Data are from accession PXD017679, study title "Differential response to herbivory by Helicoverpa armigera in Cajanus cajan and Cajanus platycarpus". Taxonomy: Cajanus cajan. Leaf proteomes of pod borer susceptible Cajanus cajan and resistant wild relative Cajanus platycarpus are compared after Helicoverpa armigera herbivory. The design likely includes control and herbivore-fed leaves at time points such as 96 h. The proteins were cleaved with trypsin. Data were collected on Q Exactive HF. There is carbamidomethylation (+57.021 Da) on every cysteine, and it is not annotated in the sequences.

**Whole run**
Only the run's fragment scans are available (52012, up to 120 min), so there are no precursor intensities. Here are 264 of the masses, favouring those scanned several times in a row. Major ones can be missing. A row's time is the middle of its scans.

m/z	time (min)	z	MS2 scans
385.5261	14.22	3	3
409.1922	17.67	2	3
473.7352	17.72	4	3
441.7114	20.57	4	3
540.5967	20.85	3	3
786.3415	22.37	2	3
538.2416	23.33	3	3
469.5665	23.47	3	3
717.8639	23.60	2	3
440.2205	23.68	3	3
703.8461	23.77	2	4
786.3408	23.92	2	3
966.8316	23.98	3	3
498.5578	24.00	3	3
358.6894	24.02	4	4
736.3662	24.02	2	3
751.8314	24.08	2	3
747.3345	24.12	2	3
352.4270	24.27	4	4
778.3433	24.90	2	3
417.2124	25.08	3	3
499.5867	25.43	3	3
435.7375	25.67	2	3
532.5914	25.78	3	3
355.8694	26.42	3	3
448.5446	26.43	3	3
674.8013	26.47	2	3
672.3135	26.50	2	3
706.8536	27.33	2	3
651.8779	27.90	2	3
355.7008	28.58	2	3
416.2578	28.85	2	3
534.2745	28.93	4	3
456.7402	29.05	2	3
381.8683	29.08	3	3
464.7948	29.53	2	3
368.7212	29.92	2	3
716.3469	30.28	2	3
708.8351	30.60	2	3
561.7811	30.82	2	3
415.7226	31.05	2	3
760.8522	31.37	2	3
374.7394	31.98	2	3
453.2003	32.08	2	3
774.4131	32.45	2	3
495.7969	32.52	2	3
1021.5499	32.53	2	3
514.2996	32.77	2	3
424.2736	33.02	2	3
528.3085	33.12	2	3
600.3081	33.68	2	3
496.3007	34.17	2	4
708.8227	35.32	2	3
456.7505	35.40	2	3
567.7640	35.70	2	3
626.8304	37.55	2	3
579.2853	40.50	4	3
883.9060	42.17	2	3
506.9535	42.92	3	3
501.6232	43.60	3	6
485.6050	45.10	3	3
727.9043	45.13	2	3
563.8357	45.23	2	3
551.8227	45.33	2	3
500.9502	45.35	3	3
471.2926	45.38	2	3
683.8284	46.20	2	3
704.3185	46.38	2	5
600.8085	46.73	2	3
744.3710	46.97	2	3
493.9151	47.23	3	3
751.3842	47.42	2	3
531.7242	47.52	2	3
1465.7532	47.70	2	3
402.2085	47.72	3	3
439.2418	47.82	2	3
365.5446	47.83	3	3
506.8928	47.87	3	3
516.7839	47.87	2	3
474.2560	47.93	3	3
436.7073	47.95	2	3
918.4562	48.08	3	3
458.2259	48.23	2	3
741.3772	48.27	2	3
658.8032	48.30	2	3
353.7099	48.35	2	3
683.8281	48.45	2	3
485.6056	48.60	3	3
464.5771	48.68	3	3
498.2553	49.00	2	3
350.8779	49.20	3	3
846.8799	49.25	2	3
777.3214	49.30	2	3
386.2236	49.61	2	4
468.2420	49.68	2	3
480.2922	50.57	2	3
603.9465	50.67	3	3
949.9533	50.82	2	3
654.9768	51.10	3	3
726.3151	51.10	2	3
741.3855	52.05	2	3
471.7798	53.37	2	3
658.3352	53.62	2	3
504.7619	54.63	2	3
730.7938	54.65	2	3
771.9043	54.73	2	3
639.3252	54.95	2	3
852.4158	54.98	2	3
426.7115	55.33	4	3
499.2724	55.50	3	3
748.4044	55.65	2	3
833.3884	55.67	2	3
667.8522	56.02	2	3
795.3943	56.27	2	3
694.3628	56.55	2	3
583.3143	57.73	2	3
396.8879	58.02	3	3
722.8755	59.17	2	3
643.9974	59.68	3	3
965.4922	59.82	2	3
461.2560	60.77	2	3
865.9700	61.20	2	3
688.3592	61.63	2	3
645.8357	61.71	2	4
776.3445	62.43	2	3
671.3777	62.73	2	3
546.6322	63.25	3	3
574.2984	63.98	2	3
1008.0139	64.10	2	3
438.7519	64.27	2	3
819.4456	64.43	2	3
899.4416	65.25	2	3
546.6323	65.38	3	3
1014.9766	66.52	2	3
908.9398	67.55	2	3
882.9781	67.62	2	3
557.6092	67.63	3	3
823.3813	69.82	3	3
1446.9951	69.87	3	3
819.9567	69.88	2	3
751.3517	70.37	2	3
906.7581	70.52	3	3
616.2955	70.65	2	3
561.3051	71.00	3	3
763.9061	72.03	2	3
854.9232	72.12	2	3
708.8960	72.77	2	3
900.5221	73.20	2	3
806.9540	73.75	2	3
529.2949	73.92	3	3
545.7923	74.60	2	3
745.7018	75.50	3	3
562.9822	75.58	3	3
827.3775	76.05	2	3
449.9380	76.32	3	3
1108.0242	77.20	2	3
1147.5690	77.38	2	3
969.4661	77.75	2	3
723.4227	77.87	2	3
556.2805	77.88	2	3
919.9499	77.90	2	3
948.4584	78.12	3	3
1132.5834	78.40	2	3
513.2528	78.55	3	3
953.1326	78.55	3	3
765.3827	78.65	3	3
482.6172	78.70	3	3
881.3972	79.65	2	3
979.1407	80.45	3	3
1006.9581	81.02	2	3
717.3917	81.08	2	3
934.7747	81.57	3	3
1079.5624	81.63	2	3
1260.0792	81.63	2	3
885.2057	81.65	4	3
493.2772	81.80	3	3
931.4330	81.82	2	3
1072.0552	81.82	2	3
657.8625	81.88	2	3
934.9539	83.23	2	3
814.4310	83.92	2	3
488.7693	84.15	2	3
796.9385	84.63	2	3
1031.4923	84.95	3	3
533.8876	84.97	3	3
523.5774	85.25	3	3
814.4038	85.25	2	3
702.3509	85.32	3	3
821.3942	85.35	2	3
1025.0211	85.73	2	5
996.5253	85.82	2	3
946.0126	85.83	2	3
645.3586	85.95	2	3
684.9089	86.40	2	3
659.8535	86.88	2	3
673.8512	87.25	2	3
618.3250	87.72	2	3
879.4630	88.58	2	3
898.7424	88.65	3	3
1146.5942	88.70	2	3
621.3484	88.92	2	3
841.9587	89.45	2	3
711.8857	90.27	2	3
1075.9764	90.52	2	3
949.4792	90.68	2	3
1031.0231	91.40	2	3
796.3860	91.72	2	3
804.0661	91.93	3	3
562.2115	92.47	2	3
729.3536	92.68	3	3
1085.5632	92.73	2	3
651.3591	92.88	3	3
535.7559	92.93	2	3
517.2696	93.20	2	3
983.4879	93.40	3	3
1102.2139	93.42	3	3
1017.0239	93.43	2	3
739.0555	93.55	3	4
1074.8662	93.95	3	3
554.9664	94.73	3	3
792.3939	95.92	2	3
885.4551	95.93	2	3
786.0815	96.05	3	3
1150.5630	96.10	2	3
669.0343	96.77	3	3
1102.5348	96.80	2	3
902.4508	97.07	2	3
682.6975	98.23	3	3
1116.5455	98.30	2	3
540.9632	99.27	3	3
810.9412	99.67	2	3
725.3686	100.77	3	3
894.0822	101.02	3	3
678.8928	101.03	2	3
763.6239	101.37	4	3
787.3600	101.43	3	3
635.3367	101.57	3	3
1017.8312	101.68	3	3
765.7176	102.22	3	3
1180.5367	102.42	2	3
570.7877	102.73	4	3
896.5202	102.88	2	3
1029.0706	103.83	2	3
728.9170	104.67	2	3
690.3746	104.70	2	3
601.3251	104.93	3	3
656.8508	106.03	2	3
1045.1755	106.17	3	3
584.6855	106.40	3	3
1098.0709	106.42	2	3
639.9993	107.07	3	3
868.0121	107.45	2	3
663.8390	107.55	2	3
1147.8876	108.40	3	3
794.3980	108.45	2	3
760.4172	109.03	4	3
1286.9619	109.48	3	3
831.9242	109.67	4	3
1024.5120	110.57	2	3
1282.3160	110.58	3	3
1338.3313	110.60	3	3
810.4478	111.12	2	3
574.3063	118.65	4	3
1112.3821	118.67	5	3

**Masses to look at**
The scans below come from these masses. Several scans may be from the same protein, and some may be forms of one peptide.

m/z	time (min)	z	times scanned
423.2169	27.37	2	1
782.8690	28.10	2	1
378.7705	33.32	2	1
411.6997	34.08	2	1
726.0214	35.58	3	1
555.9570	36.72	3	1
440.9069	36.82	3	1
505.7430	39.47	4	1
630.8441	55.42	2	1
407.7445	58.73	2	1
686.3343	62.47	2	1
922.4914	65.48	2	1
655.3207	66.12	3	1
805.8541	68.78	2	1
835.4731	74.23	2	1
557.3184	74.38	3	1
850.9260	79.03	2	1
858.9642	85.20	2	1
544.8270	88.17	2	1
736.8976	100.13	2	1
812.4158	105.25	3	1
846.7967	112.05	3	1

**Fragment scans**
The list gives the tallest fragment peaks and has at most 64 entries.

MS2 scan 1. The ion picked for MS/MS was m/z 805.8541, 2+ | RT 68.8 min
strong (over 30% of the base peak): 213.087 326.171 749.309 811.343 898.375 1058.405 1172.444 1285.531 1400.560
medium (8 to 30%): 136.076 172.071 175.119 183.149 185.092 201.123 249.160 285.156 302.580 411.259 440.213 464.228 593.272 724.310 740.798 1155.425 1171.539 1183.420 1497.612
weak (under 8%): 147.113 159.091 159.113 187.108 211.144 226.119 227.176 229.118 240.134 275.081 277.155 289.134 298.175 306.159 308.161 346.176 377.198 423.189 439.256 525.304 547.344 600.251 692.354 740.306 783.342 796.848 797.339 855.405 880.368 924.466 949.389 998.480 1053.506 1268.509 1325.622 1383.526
Marked peaks:
175.119 y(1) +R
306.159 y(2) +M
377.198 y(3) +A
464.228 y(4) +S
593.272 y(5) +E
724.310 y(6) +M
811.343 y(7) +S
898.375 y(8) +S
1058.405 y(9) +C
1172.444 y(10) +N
1285.531 y(11) +L
1400.560 y(12) +D
1497.612 y(13) +P
749.309 y(13) 2+
211.144 b(2) +LP
326.171 b(3) +D
439.256 b(4) +L
289.134 y(2)-NH3
880.368 y(8)-H2O
1155.425 y(10)-NH3
1268.509 y(11)-NH3
1383.526 y(12)-NH3
740.306 y(13)-H2O 2+
740.798 y(13)-NH3 2+
308.161 b(3)-H2O
183.149 a(2)
298.175 a(3)
411.259 a(4)
796.848 precursor-H2O 2+
797.339 precursor-NH3 2+
185.092 int. PD-CO
201.123 int. DL-CO
213.087 int. PD
229.118 int. DL
275.081 int. NC
440.213 int. PDLN
Possible peptides: {"LPDLNCSSMESAMR": "confident"}
From: Large ribosomal subunit protein uL11c (KK1_007439, A0A151U660)

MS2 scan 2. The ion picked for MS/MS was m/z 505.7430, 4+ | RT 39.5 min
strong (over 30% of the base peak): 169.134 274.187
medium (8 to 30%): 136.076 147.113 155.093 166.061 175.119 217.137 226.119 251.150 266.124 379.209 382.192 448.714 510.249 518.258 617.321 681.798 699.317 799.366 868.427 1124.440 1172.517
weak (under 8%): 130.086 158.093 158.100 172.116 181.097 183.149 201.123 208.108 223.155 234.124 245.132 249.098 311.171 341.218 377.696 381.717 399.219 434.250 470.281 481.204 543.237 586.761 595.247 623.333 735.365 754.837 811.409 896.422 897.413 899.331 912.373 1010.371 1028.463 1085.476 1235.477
Marked peaks:
175.119 y(1) +R
274.187 y(2) +V
518.258 y(4) +ED
617.321 y(5) +V
377.696 y(6) 2+ +H
811.409 y(7) +G
868.427 y(8) +G
1028.463 y(9) +C
1085.476 y(10) +G
543.237 y(10) 2+
1172.517 y(11) +S
586.761 y(11) 2+
699.317 y(13) 2+ +PQ
245.132 b(2) +IM
623.333 b(5) +IHQ
158.093 y(1)-NH3
754.837 y(14)-NH3 2+
217.137 a(2)
223.155 int. IH-CO
226.119 int. QP
251.150 int. IH
266.124 int. HQ
379.209 int. IHQ
382.192 int. MIH
481.204 int. HVED
510.249 int. MIHQ
Possible peptides: {"IMIHQPQSGCGGHVEDVR": "confident"}
From: ATP-dependent Clp protease proteolytic subunit (KK1_012343, A0A151TG89)

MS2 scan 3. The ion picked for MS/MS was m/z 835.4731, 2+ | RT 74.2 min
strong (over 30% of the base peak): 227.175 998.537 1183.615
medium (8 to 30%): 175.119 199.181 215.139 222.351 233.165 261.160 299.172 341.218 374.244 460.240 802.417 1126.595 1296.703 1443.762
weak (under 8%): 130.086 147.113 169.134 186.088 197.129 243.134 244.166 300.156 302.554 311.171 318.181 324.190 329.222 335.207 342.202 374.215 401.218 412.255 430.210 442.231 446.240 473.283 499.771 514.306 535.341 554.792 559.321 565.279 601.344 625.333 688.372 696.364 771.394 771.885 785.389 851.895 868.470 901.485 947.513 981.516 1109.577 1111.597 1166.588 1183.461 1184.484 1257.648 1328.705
Marked peaks:
175.119 y(1) +R
374.215 y(3) +AQ
473.283 y(4) +V
601.344 y(5) +Q
688.372 y(6) +S
802.417 y(7) +N
901.485 y(8) +V
998.537 y(9) +P
499.771 y(9) 2+
1126.595 y(10) +Q
1183.615 y(11) +G
1296.703 y(12) +I
1443.762 y(13) +F
227.175 b(2) +II
374.244 b(3) +F
785.389 y(7)-NH3
981.516 y(9)-NH3
1109.577 y(10)-NH3
554.792 y(10)-H2O 2+
1166.588 y(11)-NH3
199.181 a(2)
169.134 int. PV-CO
186.088 int. GQ
197.129 int. PV
233.165 int. IF-CO
261.160 int. IF
299.172 int. IGQ
311.171 int. PVN
318.181 int. FIG
446.240 int. FIGQ
625.333 int. PVNSQV
Possible peptides: {"IIFIGQPVNSQVAQR": "confident"}
From: ATP-dependent Clp protease proteolytic subunit (KK1_012343, A0A151TG89)

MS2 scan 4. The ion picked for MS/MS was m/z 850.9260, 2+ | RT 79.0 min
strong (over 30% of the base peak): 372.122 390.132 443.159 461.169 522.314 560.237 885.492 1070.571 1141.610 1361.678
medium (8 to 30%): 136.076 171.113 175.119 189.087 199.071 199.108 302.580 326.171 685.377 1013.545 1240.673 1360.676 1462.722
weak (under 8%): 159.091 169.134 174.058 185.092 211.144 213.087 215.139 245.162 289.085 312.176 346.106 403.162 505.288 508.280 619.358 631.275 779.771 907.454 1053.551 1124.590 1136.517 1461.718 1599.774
Marked peaks:
175.119 y(1) +R
522.314 y(4) +TFV
685.377 y(5) +Y
1070.571 y(9)
174.058 b(1) +(+42.01)-M
631.275 b(5)
1053.551 y(9)-NH3
136.076 imm Y
Possible peptides: {"(+42.01)-MRSVDAGEKYTFVR": "tentative"}
From: Protein HOTHEAD (KK1_007617, A0A151U6G6), if the peptide is right

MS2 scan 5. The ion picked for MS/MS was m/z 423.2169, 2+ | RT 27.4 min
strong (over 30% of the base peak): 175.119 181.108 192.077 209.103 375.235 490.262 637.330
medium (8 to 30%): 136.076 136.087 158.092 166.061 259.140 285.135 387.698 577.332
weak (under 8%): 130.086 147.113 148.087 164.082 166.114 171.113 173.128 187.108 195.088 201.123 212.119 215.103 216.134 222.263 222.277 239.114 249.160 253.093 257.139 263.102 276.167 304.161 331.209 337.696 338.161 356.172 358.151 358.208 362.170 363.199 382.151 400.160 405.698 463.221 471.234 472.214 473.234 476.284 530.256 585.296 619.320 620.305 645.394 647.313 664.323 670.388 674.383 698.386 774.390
Marked peaks:
175.119 y(1) +R
276.167 y(2) +T
375.235 y(3) +V
490.262 y(4) +D
637.330 y(5) +F
774.390 y(6) +H
387.698 y(6) 2+
209.103 b(2) +AH
356.172 b(3) +F
158.092 y(1)-NH3
259.140 y(2)-NH3
358.208 y(3)-NH3
473.234 y(4)-NH3
619.320 y(5)-H2O
620.305 y(5)-NH3
338.161 b(3)-H2O
181.108 a(2)
173.128 int. VT-CO
187.108 int. DV-CO
201.123 int. VT
215.103 int. DV
257.139 int. HF-CO
263.102 int. FD
285.135 int. HF
362.170 int. FDV
400.160 int. HFD
463.221 int. FDVT
Possible peptides: {"AHFDVTR": "confident"}
From: Alpha-galactosidase (KK1_042402, A0A151R1N2)

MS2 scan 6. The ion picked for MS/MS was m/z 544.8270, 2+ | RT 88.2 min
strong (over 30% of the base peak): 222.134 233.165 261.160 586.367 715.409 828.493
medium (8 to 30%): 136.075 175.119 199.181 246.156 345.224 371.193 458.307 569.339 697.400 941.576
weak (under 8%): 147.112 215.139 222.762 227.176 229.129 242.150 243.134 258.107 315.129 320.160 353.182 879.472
Marked peaks:
175.119 y(1) +R
246.156 y(2) +A
345.224 y(3) +V
458.307 y(4) +L
586.367 y(5) +Q
715.409 y(6) +E
828.493 y(7) +I
941.576 y(8) +L
261.160 b(2) +FL
229.129 y(2)-NH3
569.339 y(5)-NH3
697.400 y(6)-H2O
233.165 a(2)
199.181 int. LI-CO
215.139 int. IE-CO
227.176 int. LI
242.150 int. QL
243.134 int. IE
258.107 int. EQ
353.182 int. IEQ-H2O
371.193 int. IEQ
Possible peptides: {"FLIEQLVAR": "confident"}
From: protein-serine/threonine phosphatase (KK1_004380, A0A151STK2)

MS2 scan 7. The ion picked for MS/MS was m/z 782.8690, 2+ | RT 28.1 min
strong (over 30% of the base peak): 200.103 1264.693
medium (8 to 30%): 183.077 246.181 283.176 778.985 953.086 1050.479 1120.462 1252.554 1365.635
Marked peaks:
246.181 y(2) +VK
1252.554 y(11)
1365.635 y(12) +L
200.103 b(2) +AQ
183.077 b(2)-NH3
Possible peptides: {"AQLSDSTKDEEDVK": "fairly confident"}
From: Transportin-3 (KK1_026376, A0A151SA79)

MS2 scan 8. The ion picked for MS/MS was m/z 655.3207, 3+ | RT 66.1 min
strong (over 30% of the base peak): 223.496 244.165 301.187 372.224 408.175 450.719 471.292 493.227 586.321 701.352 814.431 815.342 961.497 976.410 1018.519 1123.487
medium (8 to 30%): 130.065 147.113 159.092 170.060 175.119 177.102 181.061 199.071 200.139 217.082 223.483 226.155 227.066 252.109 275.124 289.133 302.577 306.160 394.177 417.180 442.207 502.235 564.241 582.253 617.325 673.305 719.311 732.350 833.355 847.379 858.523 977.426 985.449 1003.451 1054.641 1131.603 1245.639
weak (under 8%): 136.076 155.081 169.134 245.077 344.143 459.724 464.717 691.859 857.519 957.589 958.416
Marked peaks:
147.113 y(1) +K
244.165 y(2) +P
301.187 y(3) +G
372.224 y(4) +A
471.292 y(5) +V
586.321 y(6) +D
701.352 y(7) +D
814.431 y(8) +L
961.497 y(9) +F
1018.519 y(10) +G
1131.603 y(11) +I
1245.639 y(12) +N
691.859 y(13) 2+ +H
245.077 b(2) +ED
582.253 b(5) +TVH
719.311 b(6) +H
833.355 b(7) +N
417.180 b(7) 2+
1003.451 b(9) +IG
502.235 b(9) 2+
226.155 y(2)-H2O
227.066 b(2)-H2O
564.241 b(5)-H2O
815.342 b(7)-H2O
408.175 b(7)-H2O 2+
464.717 b(8)-H2O 2+
985.449 b(9)-H2O
493.227 b(9)-H2O 2+
217.082 a(2)
155.081 int. GP
252.109 int. HN
275.124 int. HH
344.143 int. LDD
Possible peptides: {"EDTVHHNIGFLDDVAGPK": "confident"}
From: Phosphate transporter (KK1_028915, A0A151S3J0)

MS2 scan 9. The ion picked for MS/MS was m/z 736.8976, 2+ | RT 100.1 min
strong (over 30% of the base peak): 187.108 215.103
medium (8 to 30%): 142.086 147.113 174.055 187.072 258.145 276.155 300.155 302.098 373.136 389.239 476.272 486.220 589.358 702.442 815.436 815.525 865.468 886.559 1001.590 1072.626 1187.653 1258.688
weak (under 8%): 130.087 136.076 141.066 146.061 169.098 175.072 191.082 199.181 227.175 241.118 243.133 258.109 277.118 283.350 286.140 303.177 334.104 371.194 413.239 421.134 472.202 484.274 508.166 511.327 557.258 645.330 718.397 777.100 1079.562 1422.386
Marked peaks: nothing assigned
Possible peptides: none found

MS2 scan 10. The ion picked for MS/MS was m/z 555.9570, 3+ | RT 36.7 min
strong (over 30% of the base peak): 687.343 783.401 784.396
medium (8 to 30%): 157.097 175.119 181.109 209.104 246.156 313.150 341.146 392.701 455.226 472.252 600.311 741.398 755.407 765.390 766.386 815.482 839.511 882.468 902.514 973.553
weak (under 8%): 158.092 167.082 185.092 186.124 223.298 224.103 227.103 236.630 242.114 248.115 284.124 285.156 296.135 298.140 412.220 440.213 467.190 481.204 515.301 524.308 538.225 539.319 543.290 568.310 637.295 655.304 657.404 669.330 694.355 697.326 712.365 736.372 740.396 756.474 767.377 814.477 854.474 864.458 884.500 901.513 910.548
Marked peaks:
175.119 y(1) +R
246.156 y(2) +A
472.252 y(4) +PE
236.630 y(4) 2+
543.290 y(5) +A
600.311 y(6) +G
687.343 y(7) +S
784.396 y(8) +P
392.701 y(8) 2+
568.310 b(6)
712.365 b(8) +GS
783.401 b(9) +A
882.468 b(10) +V
158.092 y(1)-NH3
455.226 y(4)-NH3
669.330 y(7)-H2O
767.377 y(8)-NH3
694.355 b(8)-H2O
765.390 b(9)-H2O
864.458 b(10)-H2O
755.407 a(9)
854.474 a(10)
157.097 int. VG
167.082 int. PS-H2O
185.092 int. PS
224.103 int. PSG-H2O
227.103 int. PE
242.114 int. PSG
284.124 int. PAD
298.140 int. APE
313.150 int. PSGA
341.146 int. GPAD
Possible peptides: {"KVGPADGSAVPSGAPEAR": "confident"}
From: Ribonuclease (KK1_029284, A0A151S2J5)

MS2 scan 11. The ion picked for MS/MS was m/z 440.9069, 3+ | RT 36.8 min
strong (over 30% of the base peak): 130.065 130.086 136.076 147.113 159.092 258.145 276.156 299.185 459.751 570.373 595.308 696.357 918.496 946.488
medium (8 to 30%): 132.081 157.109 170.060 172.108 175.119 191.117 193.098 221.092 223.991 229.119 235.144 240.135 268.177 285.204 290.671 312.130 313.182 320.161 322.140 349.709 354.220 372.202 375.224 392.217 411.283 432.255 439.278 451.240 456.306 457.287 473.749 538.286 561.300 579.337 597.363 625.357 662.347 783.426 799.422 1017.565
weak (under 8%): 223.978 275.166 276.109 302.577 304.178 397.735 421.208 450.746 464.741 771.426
Marked peaks:
147.113 y(1) +K
276.156 y(2) +E
375.224 y(3) +V
538.286 y(4) +Y
595.308 y(5) +G
696.357 y(6) +T
285.204 b(2) +RK
439.278 b(4) +PG
625.357 b(5) +W
313.182 b(5) 2+
783.426 b(7) +TG
392.217 b(7) 2+
946.488 b(8) +Y
473.749 b(8) 2+
130.086 y(1)-NH3
258.145 y(2)-H2O
268.177 b(2)-NH3
304.178 b(5)-H2O 2+
464.741 b(8)-H2O 2+
411.283 a(4)
597.363 a(5)
918.496 a(8)
193.098 int. GY-CO
221.092 int. GY
229.119 int. VE
320.161 int. GYV
322.140 int. TGY
421.208 int. TGYV
136.076 imm Y
159.092 imm W
Possible peptides: {"RKPGWTGYVEK": "confident"}
From: Protein MAINTENANCE OF PSII UNDER HIGH LIGHT 1 (KK1_014494, A0A151SWB2)

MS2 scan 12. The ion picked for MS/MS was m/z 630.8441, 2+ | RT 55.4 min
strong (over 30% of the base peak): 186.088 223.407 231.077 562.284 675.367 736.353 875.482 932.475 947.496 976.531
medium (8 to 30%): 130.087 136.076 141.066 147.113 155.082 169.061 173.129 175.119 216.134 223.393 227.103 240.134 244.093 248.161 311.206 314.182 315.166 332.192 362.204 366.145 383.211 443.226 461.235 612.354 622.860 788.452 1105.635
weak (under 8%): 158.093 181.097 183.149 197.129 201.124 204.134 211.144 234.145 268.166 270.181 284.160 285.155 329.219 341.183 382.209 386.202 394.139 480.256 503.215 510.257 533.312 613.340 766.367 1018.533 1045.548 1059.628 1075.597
Marked peaks:
147.113 y(1) +K
204.134 y(2) +G
332.192 y(3) +Q
461.235 y(4) +E
562.284 y(5) +T
675.367 y(6) +I
788.452 y(7) +I
875.482 y(8) +S
976.531 y(9) +T
1075.597 y(10) +V
186.088 b(2) +AN
285.155 b(3) +V
386.202 b(4) +T
130.087 y(1)-NH3
314.182 y(3)-H2O
315.166 y(3)-NH3
443.226 y(4)-H2O
480.256 y(9)-NH3 2+
169.061 b(2)-NH3
158.093 a(2)
173.129 int. VT-CO
201.124 int. VT
Possible peptides: {"ANVTSIITEQGK": "confident"}
From: prolycopene isomerase (KK1_028792, A0A151S3W5)

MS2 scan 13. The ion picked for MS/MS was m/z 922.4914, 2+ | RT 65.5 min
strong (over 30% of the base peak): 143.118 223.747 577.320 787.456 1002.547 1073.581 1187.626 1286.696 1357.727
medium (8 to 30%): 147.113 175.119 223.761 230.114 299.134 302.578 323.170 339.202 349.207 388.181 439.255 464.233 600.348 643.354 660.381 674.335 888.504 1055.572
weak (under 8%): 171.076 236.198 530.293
Marked peaks:
147.113 y(1) +K
349.207 y(3) +TT
464.233 y(4) +D
577.320 y(5) +L
787.456 y(7) +PI
888.504 y(8) +T
1002.547 y(9) +N
1073.581 y(10) +A
1187.626 y(11) +N
1286.696 y(12) +V
1357.727 y(13) +A
1055.572 y(10)-H2O
143.118 a(2)
230.114 int. TQ
388.181 int. STQA
439.255 int. PILD
Possible peptides: {"GISTQAVNANTPILDTTK": "confident"}
From: Alpha-galactosidase (KK1_042402, A0A151R1N2)

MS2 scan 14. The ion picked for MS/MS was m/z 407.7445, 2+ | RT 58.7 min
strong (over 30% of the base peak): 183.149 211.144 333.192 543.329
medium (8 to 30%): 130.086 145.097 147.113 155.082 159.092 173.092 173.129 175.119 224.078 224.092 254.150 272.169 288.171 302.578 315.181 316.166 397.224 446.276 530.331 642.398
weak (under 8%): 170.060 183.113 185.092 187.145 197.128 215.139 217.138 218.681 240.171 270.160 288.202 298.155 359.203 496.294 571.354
Marked peaks:
147.113 y(1) +K
333.192 y(2) +W
446.276 y(3) +I
543.329 y(4) +P
272.169 y(4) 2+
642.398 y(5) +V
173.092 b(2) +AT
130.086 y(1)-NH3
315.181 y(2)-H2O
316.166 y(2)-NH3
155.082 b(2)-H2O
254.150 b(3)-H2O
145.097 a(2)
183.149 int. PI-CO
197.128 int. VP
211.144 int. PI
397.224 int. PIW
496.294 int. VPIW
159.092 imm W
Possible peptides: {"ATVPIWK": "confident"}
From: Molybdopterin synthase catalytic subunit (KK1_022906, A0A151T0B2)

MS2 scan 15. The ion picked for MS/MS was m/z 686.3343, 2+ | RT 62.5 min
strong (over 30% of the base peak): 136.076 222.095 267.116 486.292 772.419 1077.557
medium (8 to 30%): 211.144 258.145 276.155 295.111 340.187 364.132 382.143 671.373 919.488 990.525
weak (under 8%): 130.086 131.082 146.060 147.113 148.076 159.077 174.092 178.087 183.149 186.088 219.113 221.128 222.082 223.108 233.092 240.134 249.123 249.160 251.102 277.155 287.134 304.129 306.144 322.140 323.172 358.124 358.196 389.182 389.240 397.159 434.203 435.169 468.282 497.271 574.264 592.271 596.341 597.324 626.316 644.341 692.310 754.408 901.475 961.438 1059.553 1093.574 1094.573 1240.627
Marked peaks:
147.113 y(1) +K
276.155 y(2) +E
389.240 y(3) +L
486.292 y(4) +P
671.373 y(6) +GQ
772.419 y(7) +T
919.488 y(8) +F
990.525 y(9) +A
1077.557 y(10) +S
1240.627 y(11) +Y
295.111 b(2) +MY
382.143 b(3) +S
130.086 y(1)-NH3
258.145 y(2)-H2O
468.282 y(4)-H2O
596.341 y(5)-H2O
597.324 y(5)-NH3
754.408 y(7)-H2O
901.475 y(8)-H2O
1059.553 y(10)-H2O
364.132 b(3)-H2O
435.169 b(4)-H2O
267.116 a(2)
131.082 int. SA-CO
159.077 int. SA
183.149 int. PL-CO
186.088 int. GQ
211.144 int. PL
219.113 int. AF
221.128 int. FT-CO
223.108 int. YS-CO
233.092 int. YS-H2O
249.123 int. FT
251.102 int. YS
287.134 int. TGQ
304.129 int. YSA-H2O
306.144 int. SAF
322.140 int. YSA
340.187 int. PLE
434.203 int. FTGQ
136.076 imm Y
Possible peptides: {"MYSAFTGQPLEK": "confident"}
From: ATP-dependent Clp protease proteolytic subunit (KK1_012343, A0A151TG89)

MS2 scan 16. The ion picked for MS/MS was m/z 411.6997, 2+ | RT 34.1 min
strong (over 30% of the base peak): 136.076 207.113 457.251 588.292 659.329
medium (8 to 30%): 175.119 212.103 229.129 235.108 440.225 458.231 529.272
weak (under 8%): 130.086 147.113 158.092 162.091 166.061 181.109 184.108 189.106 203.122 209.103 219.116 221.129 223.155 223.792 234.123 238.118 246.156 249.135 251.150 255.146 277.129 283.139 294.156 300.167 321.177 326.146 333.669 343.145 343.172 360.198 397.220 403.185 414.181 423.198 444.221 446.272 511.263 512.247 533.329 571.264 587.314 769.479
Marked peaks:
175.119 y(1) +R
246.156 y(2) +A
360.198 y(3) +N
457.251 y(4) +P
229.129 y(4) 2+
588.292 y(5) +M
659.329 y(6) +A
235.108 b(2) +YA
158.092 y(1)-NH3
343.172 y(3)-NH3
440.225 y(4)-NH3
571.264 y(5)-NH3
207.113 a(2)
403.185 precursor-NH3 2+
184.108 int. PN-CO
212.103 int. PN
283.139 int. PNA
343.145 int. MPN
414.181 int. AMPN
136.076 imm Y
Possible peptides: {"YAMPNAR": "confident"}
From: ATP-dependent Clp protease proteolytic subunit (KK1_012343, A0A151TG89)

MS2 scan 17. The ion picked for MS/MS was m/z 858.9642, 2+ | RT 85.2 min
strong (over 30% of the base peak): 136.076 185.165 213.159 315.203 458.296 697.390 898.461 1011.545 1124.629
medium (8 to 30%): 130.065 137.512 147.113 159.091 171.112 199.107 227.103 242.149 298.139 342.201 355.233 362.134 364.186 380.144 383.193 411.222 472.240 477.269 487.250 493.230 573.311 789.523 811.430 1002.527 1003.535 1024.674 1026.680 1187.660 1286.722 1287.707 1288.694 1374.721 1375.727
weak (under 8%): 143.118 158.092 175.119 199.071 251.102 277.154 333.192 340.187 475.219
Marked peaks:
147.113 y(1) +K
315.203 y(3) +PA
487.250 y(5) +GD
697.390 y(7) +PL
811.430 y(8) +N
898.461 y(9) +S
1011.545 y(10) +L
1124.629 y(11) +I
1374.721 y(13) +SY
213.159 b(2) +LV
342.201 b(3) +E
411.222 b(4)-H2O
185.165 a(2)
143.118 int. LG-CO
171.112 int. LG
251.102 int. SY
277.154 int. YI
362.134 int. ESY-H2O
364.186 int. SYI
380.144 int. ESY
383.193 int. PLGD
477.269 int. SYIL
493.230 int. ESYI
136.076 imm Y
1375.727 y(13) M+1
Possible peptides: {"LVESYILSNPLGDPAK isolated at M+1": "confident"}
From: protein-serine/threonine phosphatase (KK1_004380, A0A151STK2)

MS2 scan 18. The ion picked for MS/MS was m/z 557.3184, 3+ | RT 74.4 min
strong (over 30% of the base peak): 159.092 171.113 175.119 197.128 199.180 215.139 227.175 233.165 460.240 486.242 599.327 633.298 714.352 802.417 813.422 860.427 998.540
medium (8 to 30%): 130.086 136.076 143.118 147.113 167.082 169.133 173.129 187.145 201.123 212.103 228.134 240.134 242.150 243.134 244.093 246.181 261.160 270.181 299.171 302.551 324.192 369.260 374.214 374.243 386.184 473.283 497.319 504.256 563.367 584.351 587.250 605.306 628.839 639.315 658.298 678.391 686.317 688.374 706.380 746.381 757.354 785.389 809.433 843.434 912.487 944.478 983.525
The same neutral mass as scan 3, at another charge and at about the same time. The peaks in common include scan 3's b(2), b(3), y(1), y(3), y(4), y(6), y(7) and y(9).
Marked peaks:
175.119 y(1) +R
374.214 y(3) +AQ
473.283 y(4) +V
688.374 y(6) +SQ
802.417 y(7) +N
998.540 y(9) +PV
227.175 b(2) +II
374.243 b(3) +F
785.389 y(7)-NH3
199.180 a(2)
299.171 int. IGQ
Possible peptides: {"IIFIGQPVNSQVAQR": "confident"}
From: ATP-dependent Clp protease proteolytic subunit (KK1_012343, A0A151TG89)
Likely also present: ARFEELNMDLFRK, charge 3, m/z 556.96; its peaks: y(1) 147.113, b(4) 504.256, y(4) 563.367, b(5) 633.298, y(5) 678.391, b(6) 746.381, y(6) 809.433, b(7) 860.427

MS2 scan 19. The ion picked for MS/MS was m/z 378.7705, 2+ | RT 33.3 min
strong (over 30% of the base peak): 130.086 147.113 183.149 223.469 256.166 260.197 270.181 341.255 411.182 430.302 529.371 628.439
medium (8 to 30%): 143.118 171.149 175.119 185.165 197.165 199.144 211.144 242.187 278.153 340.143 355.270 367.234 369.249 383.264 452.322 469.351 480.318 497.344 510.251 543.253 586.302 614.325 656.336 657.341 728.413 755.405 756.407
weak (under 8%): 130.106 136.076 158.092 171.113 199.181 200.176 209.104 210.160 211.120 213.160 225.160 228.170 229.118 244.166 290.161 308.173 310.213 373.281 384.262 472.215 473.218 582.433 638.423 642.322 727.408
Marked peaks:
147.113 y(1) +K
260.197 y(2) +I
373.281 y(3) +I
430.302 y(4) +G
529.371 y(5) +V
628.439 y(6) +V
228.170 b(2) +KV
384.262 b(4) +VG
497.344 b(5) +I
130.086 y(1)-NH3
242.187 y(2)-H2O
355.270 y(3)-H2O
210.160 b(2)-H2O
211.144 b(2)-NH3
310.213 b(3)-NH3
367.234 b(4)-NH3
480.318 b(5)-NH3
200.176 a(2)
469.351 a(5)
143.118 int. GI-CO
171.113 int. GI
171.149 int. VV-CO
199.144 int. VV
256.166 int. VVG
270.181 int. VGI
369.249 int. VVGI
383.264 int. VGII
Possible peptides: {"KVVGIIK": "confident"}
From: Large ribosomal subunit protein uL11c (KK1_007439, A0A151U660)

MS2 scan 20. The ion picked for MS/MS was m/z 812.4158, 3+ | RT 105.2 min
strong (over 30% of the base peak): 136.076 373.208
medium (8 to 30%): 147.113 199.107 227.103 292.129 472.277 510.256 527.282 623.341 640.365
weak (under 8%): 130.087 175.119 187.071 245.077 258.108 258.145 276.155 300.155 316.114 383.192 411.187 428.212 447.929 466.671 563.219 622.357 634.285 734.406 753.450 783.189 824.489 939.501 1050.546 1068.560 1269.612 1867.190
Marked peaks: nothing assigned
Possible peptides: unknown

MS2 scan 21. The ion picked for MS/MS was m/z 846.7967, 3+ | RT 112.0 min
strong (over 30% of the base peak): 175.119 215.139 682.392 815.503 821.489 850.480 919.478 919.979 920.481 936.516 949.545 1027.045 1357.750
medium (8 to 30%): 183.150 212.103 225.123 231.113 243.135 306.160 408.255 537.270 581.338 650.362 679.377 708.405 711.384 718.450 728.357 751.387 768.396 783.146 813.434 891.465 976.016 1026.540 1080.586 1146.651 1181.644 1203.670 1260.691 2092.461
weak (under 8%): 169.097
Marked peaks:
175.119 y(1) +R
708.405 y(6)
821.489 y(7) +L
936.516 y(8) +D
1146.651 y(10) +PL
1203.670 y(11) +G
1260.691 y(12) +G
1357.750 y(13) +P
679.377 y(13) 2+
581.338 b(6)
682.392 b(7) +T
850.480 b(9) +PA
949.545 b(10) +V
1080.586 b(11) +M
1181.644 b(12) +T
920.481 y(18)-NH3 2+
169.097 b(2)-NH3
212.103 int. NP
215.139 int. IT
537.270 int. PGGPLD
Possible peptides: {"KGNPAITPAVMTPGGPLDLSSVLFR": "confident"}
From: ATP-dependent Clp protease proteolytic subunit (KK1_012343, A0A151TG89)

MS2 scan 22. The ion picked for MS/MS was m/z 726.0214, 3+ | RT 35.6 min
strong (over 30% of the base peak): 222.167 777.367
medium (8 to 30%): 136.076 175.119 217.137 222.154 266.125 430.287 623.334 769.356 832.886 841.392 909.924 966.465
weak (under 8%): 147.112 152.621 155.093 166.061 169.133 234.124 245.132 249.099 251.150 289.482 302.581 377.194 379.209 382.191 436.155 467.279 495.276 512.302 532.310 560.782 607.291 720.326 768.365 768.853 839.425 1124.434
Compared with scan 2, this peptide measures about 156.10 Da heavier. Shared peaks include that scan's b(2), b(5) and y(1). Moved by the same mass, divided by the ion's charge: scan 2's y(2) to 430.287 (y(3) here), y(13) 2+ to 777.367 (y(14) 2+ here).
Marked peaks:
175.119 y(1) +R
430.287 y(3) +VR
777.367 y(14) 2+
841.392 y(15) 2+ +Q
909.924 y(16) 2+ +H
966.465 y(17) 2+ +I
245.132 b(2) +IM
495.276 b(4) +IH
623.334 b(5) +Q
720.326 y(13)-NH3 2+
768.365 y(14)-H2O 2+
768.853 y(14)-NH3 2+
832.886 y(15)-NH3 2+
217.137 a(2)
467.279 a(4)
251.150 int. IH
266.125 int. HQ
379.209 int. IHQ
382.191 int. MIH
769.356 y(14)-NH3 2+ M+1
Possible peptides: {"IMIHQPQSGCGGHVEDVRR": "fairly confident"}
From: ATP-dependent Clp protease proteolytic subunit (KK1_012343, A0A151TG89)

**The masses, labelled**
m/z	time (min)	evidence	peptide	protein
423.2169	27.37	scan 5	AHFDVTR	Alpha-galactosidase (A0A151R1N2)
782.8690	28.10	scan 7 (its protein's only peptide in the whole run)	AQLSDSTKDEEDVK	Transportin-3 (A0A151SA79) (rests on one peptide)
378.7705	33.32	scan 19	KVVGIIK	Large ribosomal subunit protein uL11c (A0A151U660)
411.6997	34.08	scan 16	YAMPNAR	ATP-dependent Clp protease proteolytic subunit (A0A151TG89)
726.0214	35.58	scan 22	IMIHQPQSGCGGHVEDVRR	ATP-dependent Clp protease proteolytic subunit (A0A151TG89)
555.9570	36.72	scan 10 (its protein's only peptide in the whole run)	KVGPADGSAVPSGAPEAR	Ribonuclease (A0A151S2J5) (rests on one peptide)
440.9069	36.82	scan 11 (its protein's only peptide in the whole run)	RKPGWTGYVEK	Protein MAINTENANCE OF PSII UNDER HIGH LIGHT 1 (A0A151SWB2) (rests on one peptide)
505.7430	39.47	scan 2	IMIHQPQSGCGGHVEDVR	ATP-dependent Clp protease proteolytic subunit (A0A151TG89)
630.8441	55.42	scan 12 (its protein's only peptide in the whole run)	ANVTSIITEQGK	prolycopene isomerase (A0A151S3W5) (rests on one peptide)
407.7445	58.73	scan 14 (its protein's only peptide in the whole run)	ATVPIWK	Molybdopterin synthase catalytic subunit (A0A151T0B2) (rests on one peptide)
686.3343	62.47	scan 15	MYSAFTGQPLEK	ATP-dependent Clp protease proteolytic subunit (A0A151TG89)
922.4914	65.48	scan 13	GISTQAVNANTPILDTTK	Alpha-galactosidase (A0A151R1N2)
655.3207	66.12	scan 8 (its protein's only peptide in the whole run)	EDTVHHNIGFLDDVAGPK	Phosphate transporter (A0A151S3J0) (rests on one peptide)
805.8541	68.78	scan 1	LPDLNCSSMESAMR	Large ribosomal subunit protein uL11c (A0A151U660)
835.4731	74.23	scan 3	IIFIGQPVNSQVAQR	ATP-dependent Clp protease proteolytic subunit (A0A151TG89)
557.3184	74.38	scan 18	IIFIGQPVNSQVAQR	ATP-dependent Clp protease proteolytic subunit (A0A151TG89)
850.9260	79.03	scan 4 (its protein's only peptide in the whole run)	(+42.01)-MRSVDAGEKYTFVR (only a guess)	Protein HOTHEAD (A0A151U6G6), if the peptide is right (rests on one peptide)
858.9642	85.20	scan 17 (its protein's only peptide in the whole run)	LVESYILSNPLGDPAK isolated at M+1	protein-serine/threonine phosphatase (A0A151STK2) (rests on one peptide)
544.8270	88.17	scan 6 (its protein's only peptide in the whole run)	FLIEQLVAR	protein-serine/threonine phosphatase (A0A151STK2) (rests on one peptide)
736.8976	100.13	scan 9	unlabelled	-
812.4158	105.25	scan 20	unlabelled	-
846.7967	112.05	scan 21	KGNPAITPAVMTPGGPLDLSSVLFR	ATP-dependent Clp protease proteolytic subunit (A0A151TG89)

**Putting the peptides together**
- Scans 1 and 19: 2 peptides of Large ribosomal subunit protein uL11c (KK1_007439, A0A151U660). These scans cover residues 67-73 and 176-189 of its 215 residues.
- Scans 2, 3, 15, 16, 18, 21 and 22: 6 peptides of ATP-dependent Clp protease proteolytic subunit (KK1_012343, A0A151TG89). These scans cover residues 82-106, 109-123, 193-218 and 233-244 of its 274 residues.
- Scans 5 and 13: 2 peptides of Alpha-galactosidase (KK1_042402, A0A151R1N2). These scans cover residues 127-144 and 272-278 of its 623 residues.
- Scans 6 and 17: 2 peptides of protein-serine/threonine phosphatase (KK1_004380, A0A151STK2). These scans cover residues 418-442 of its 489 residues.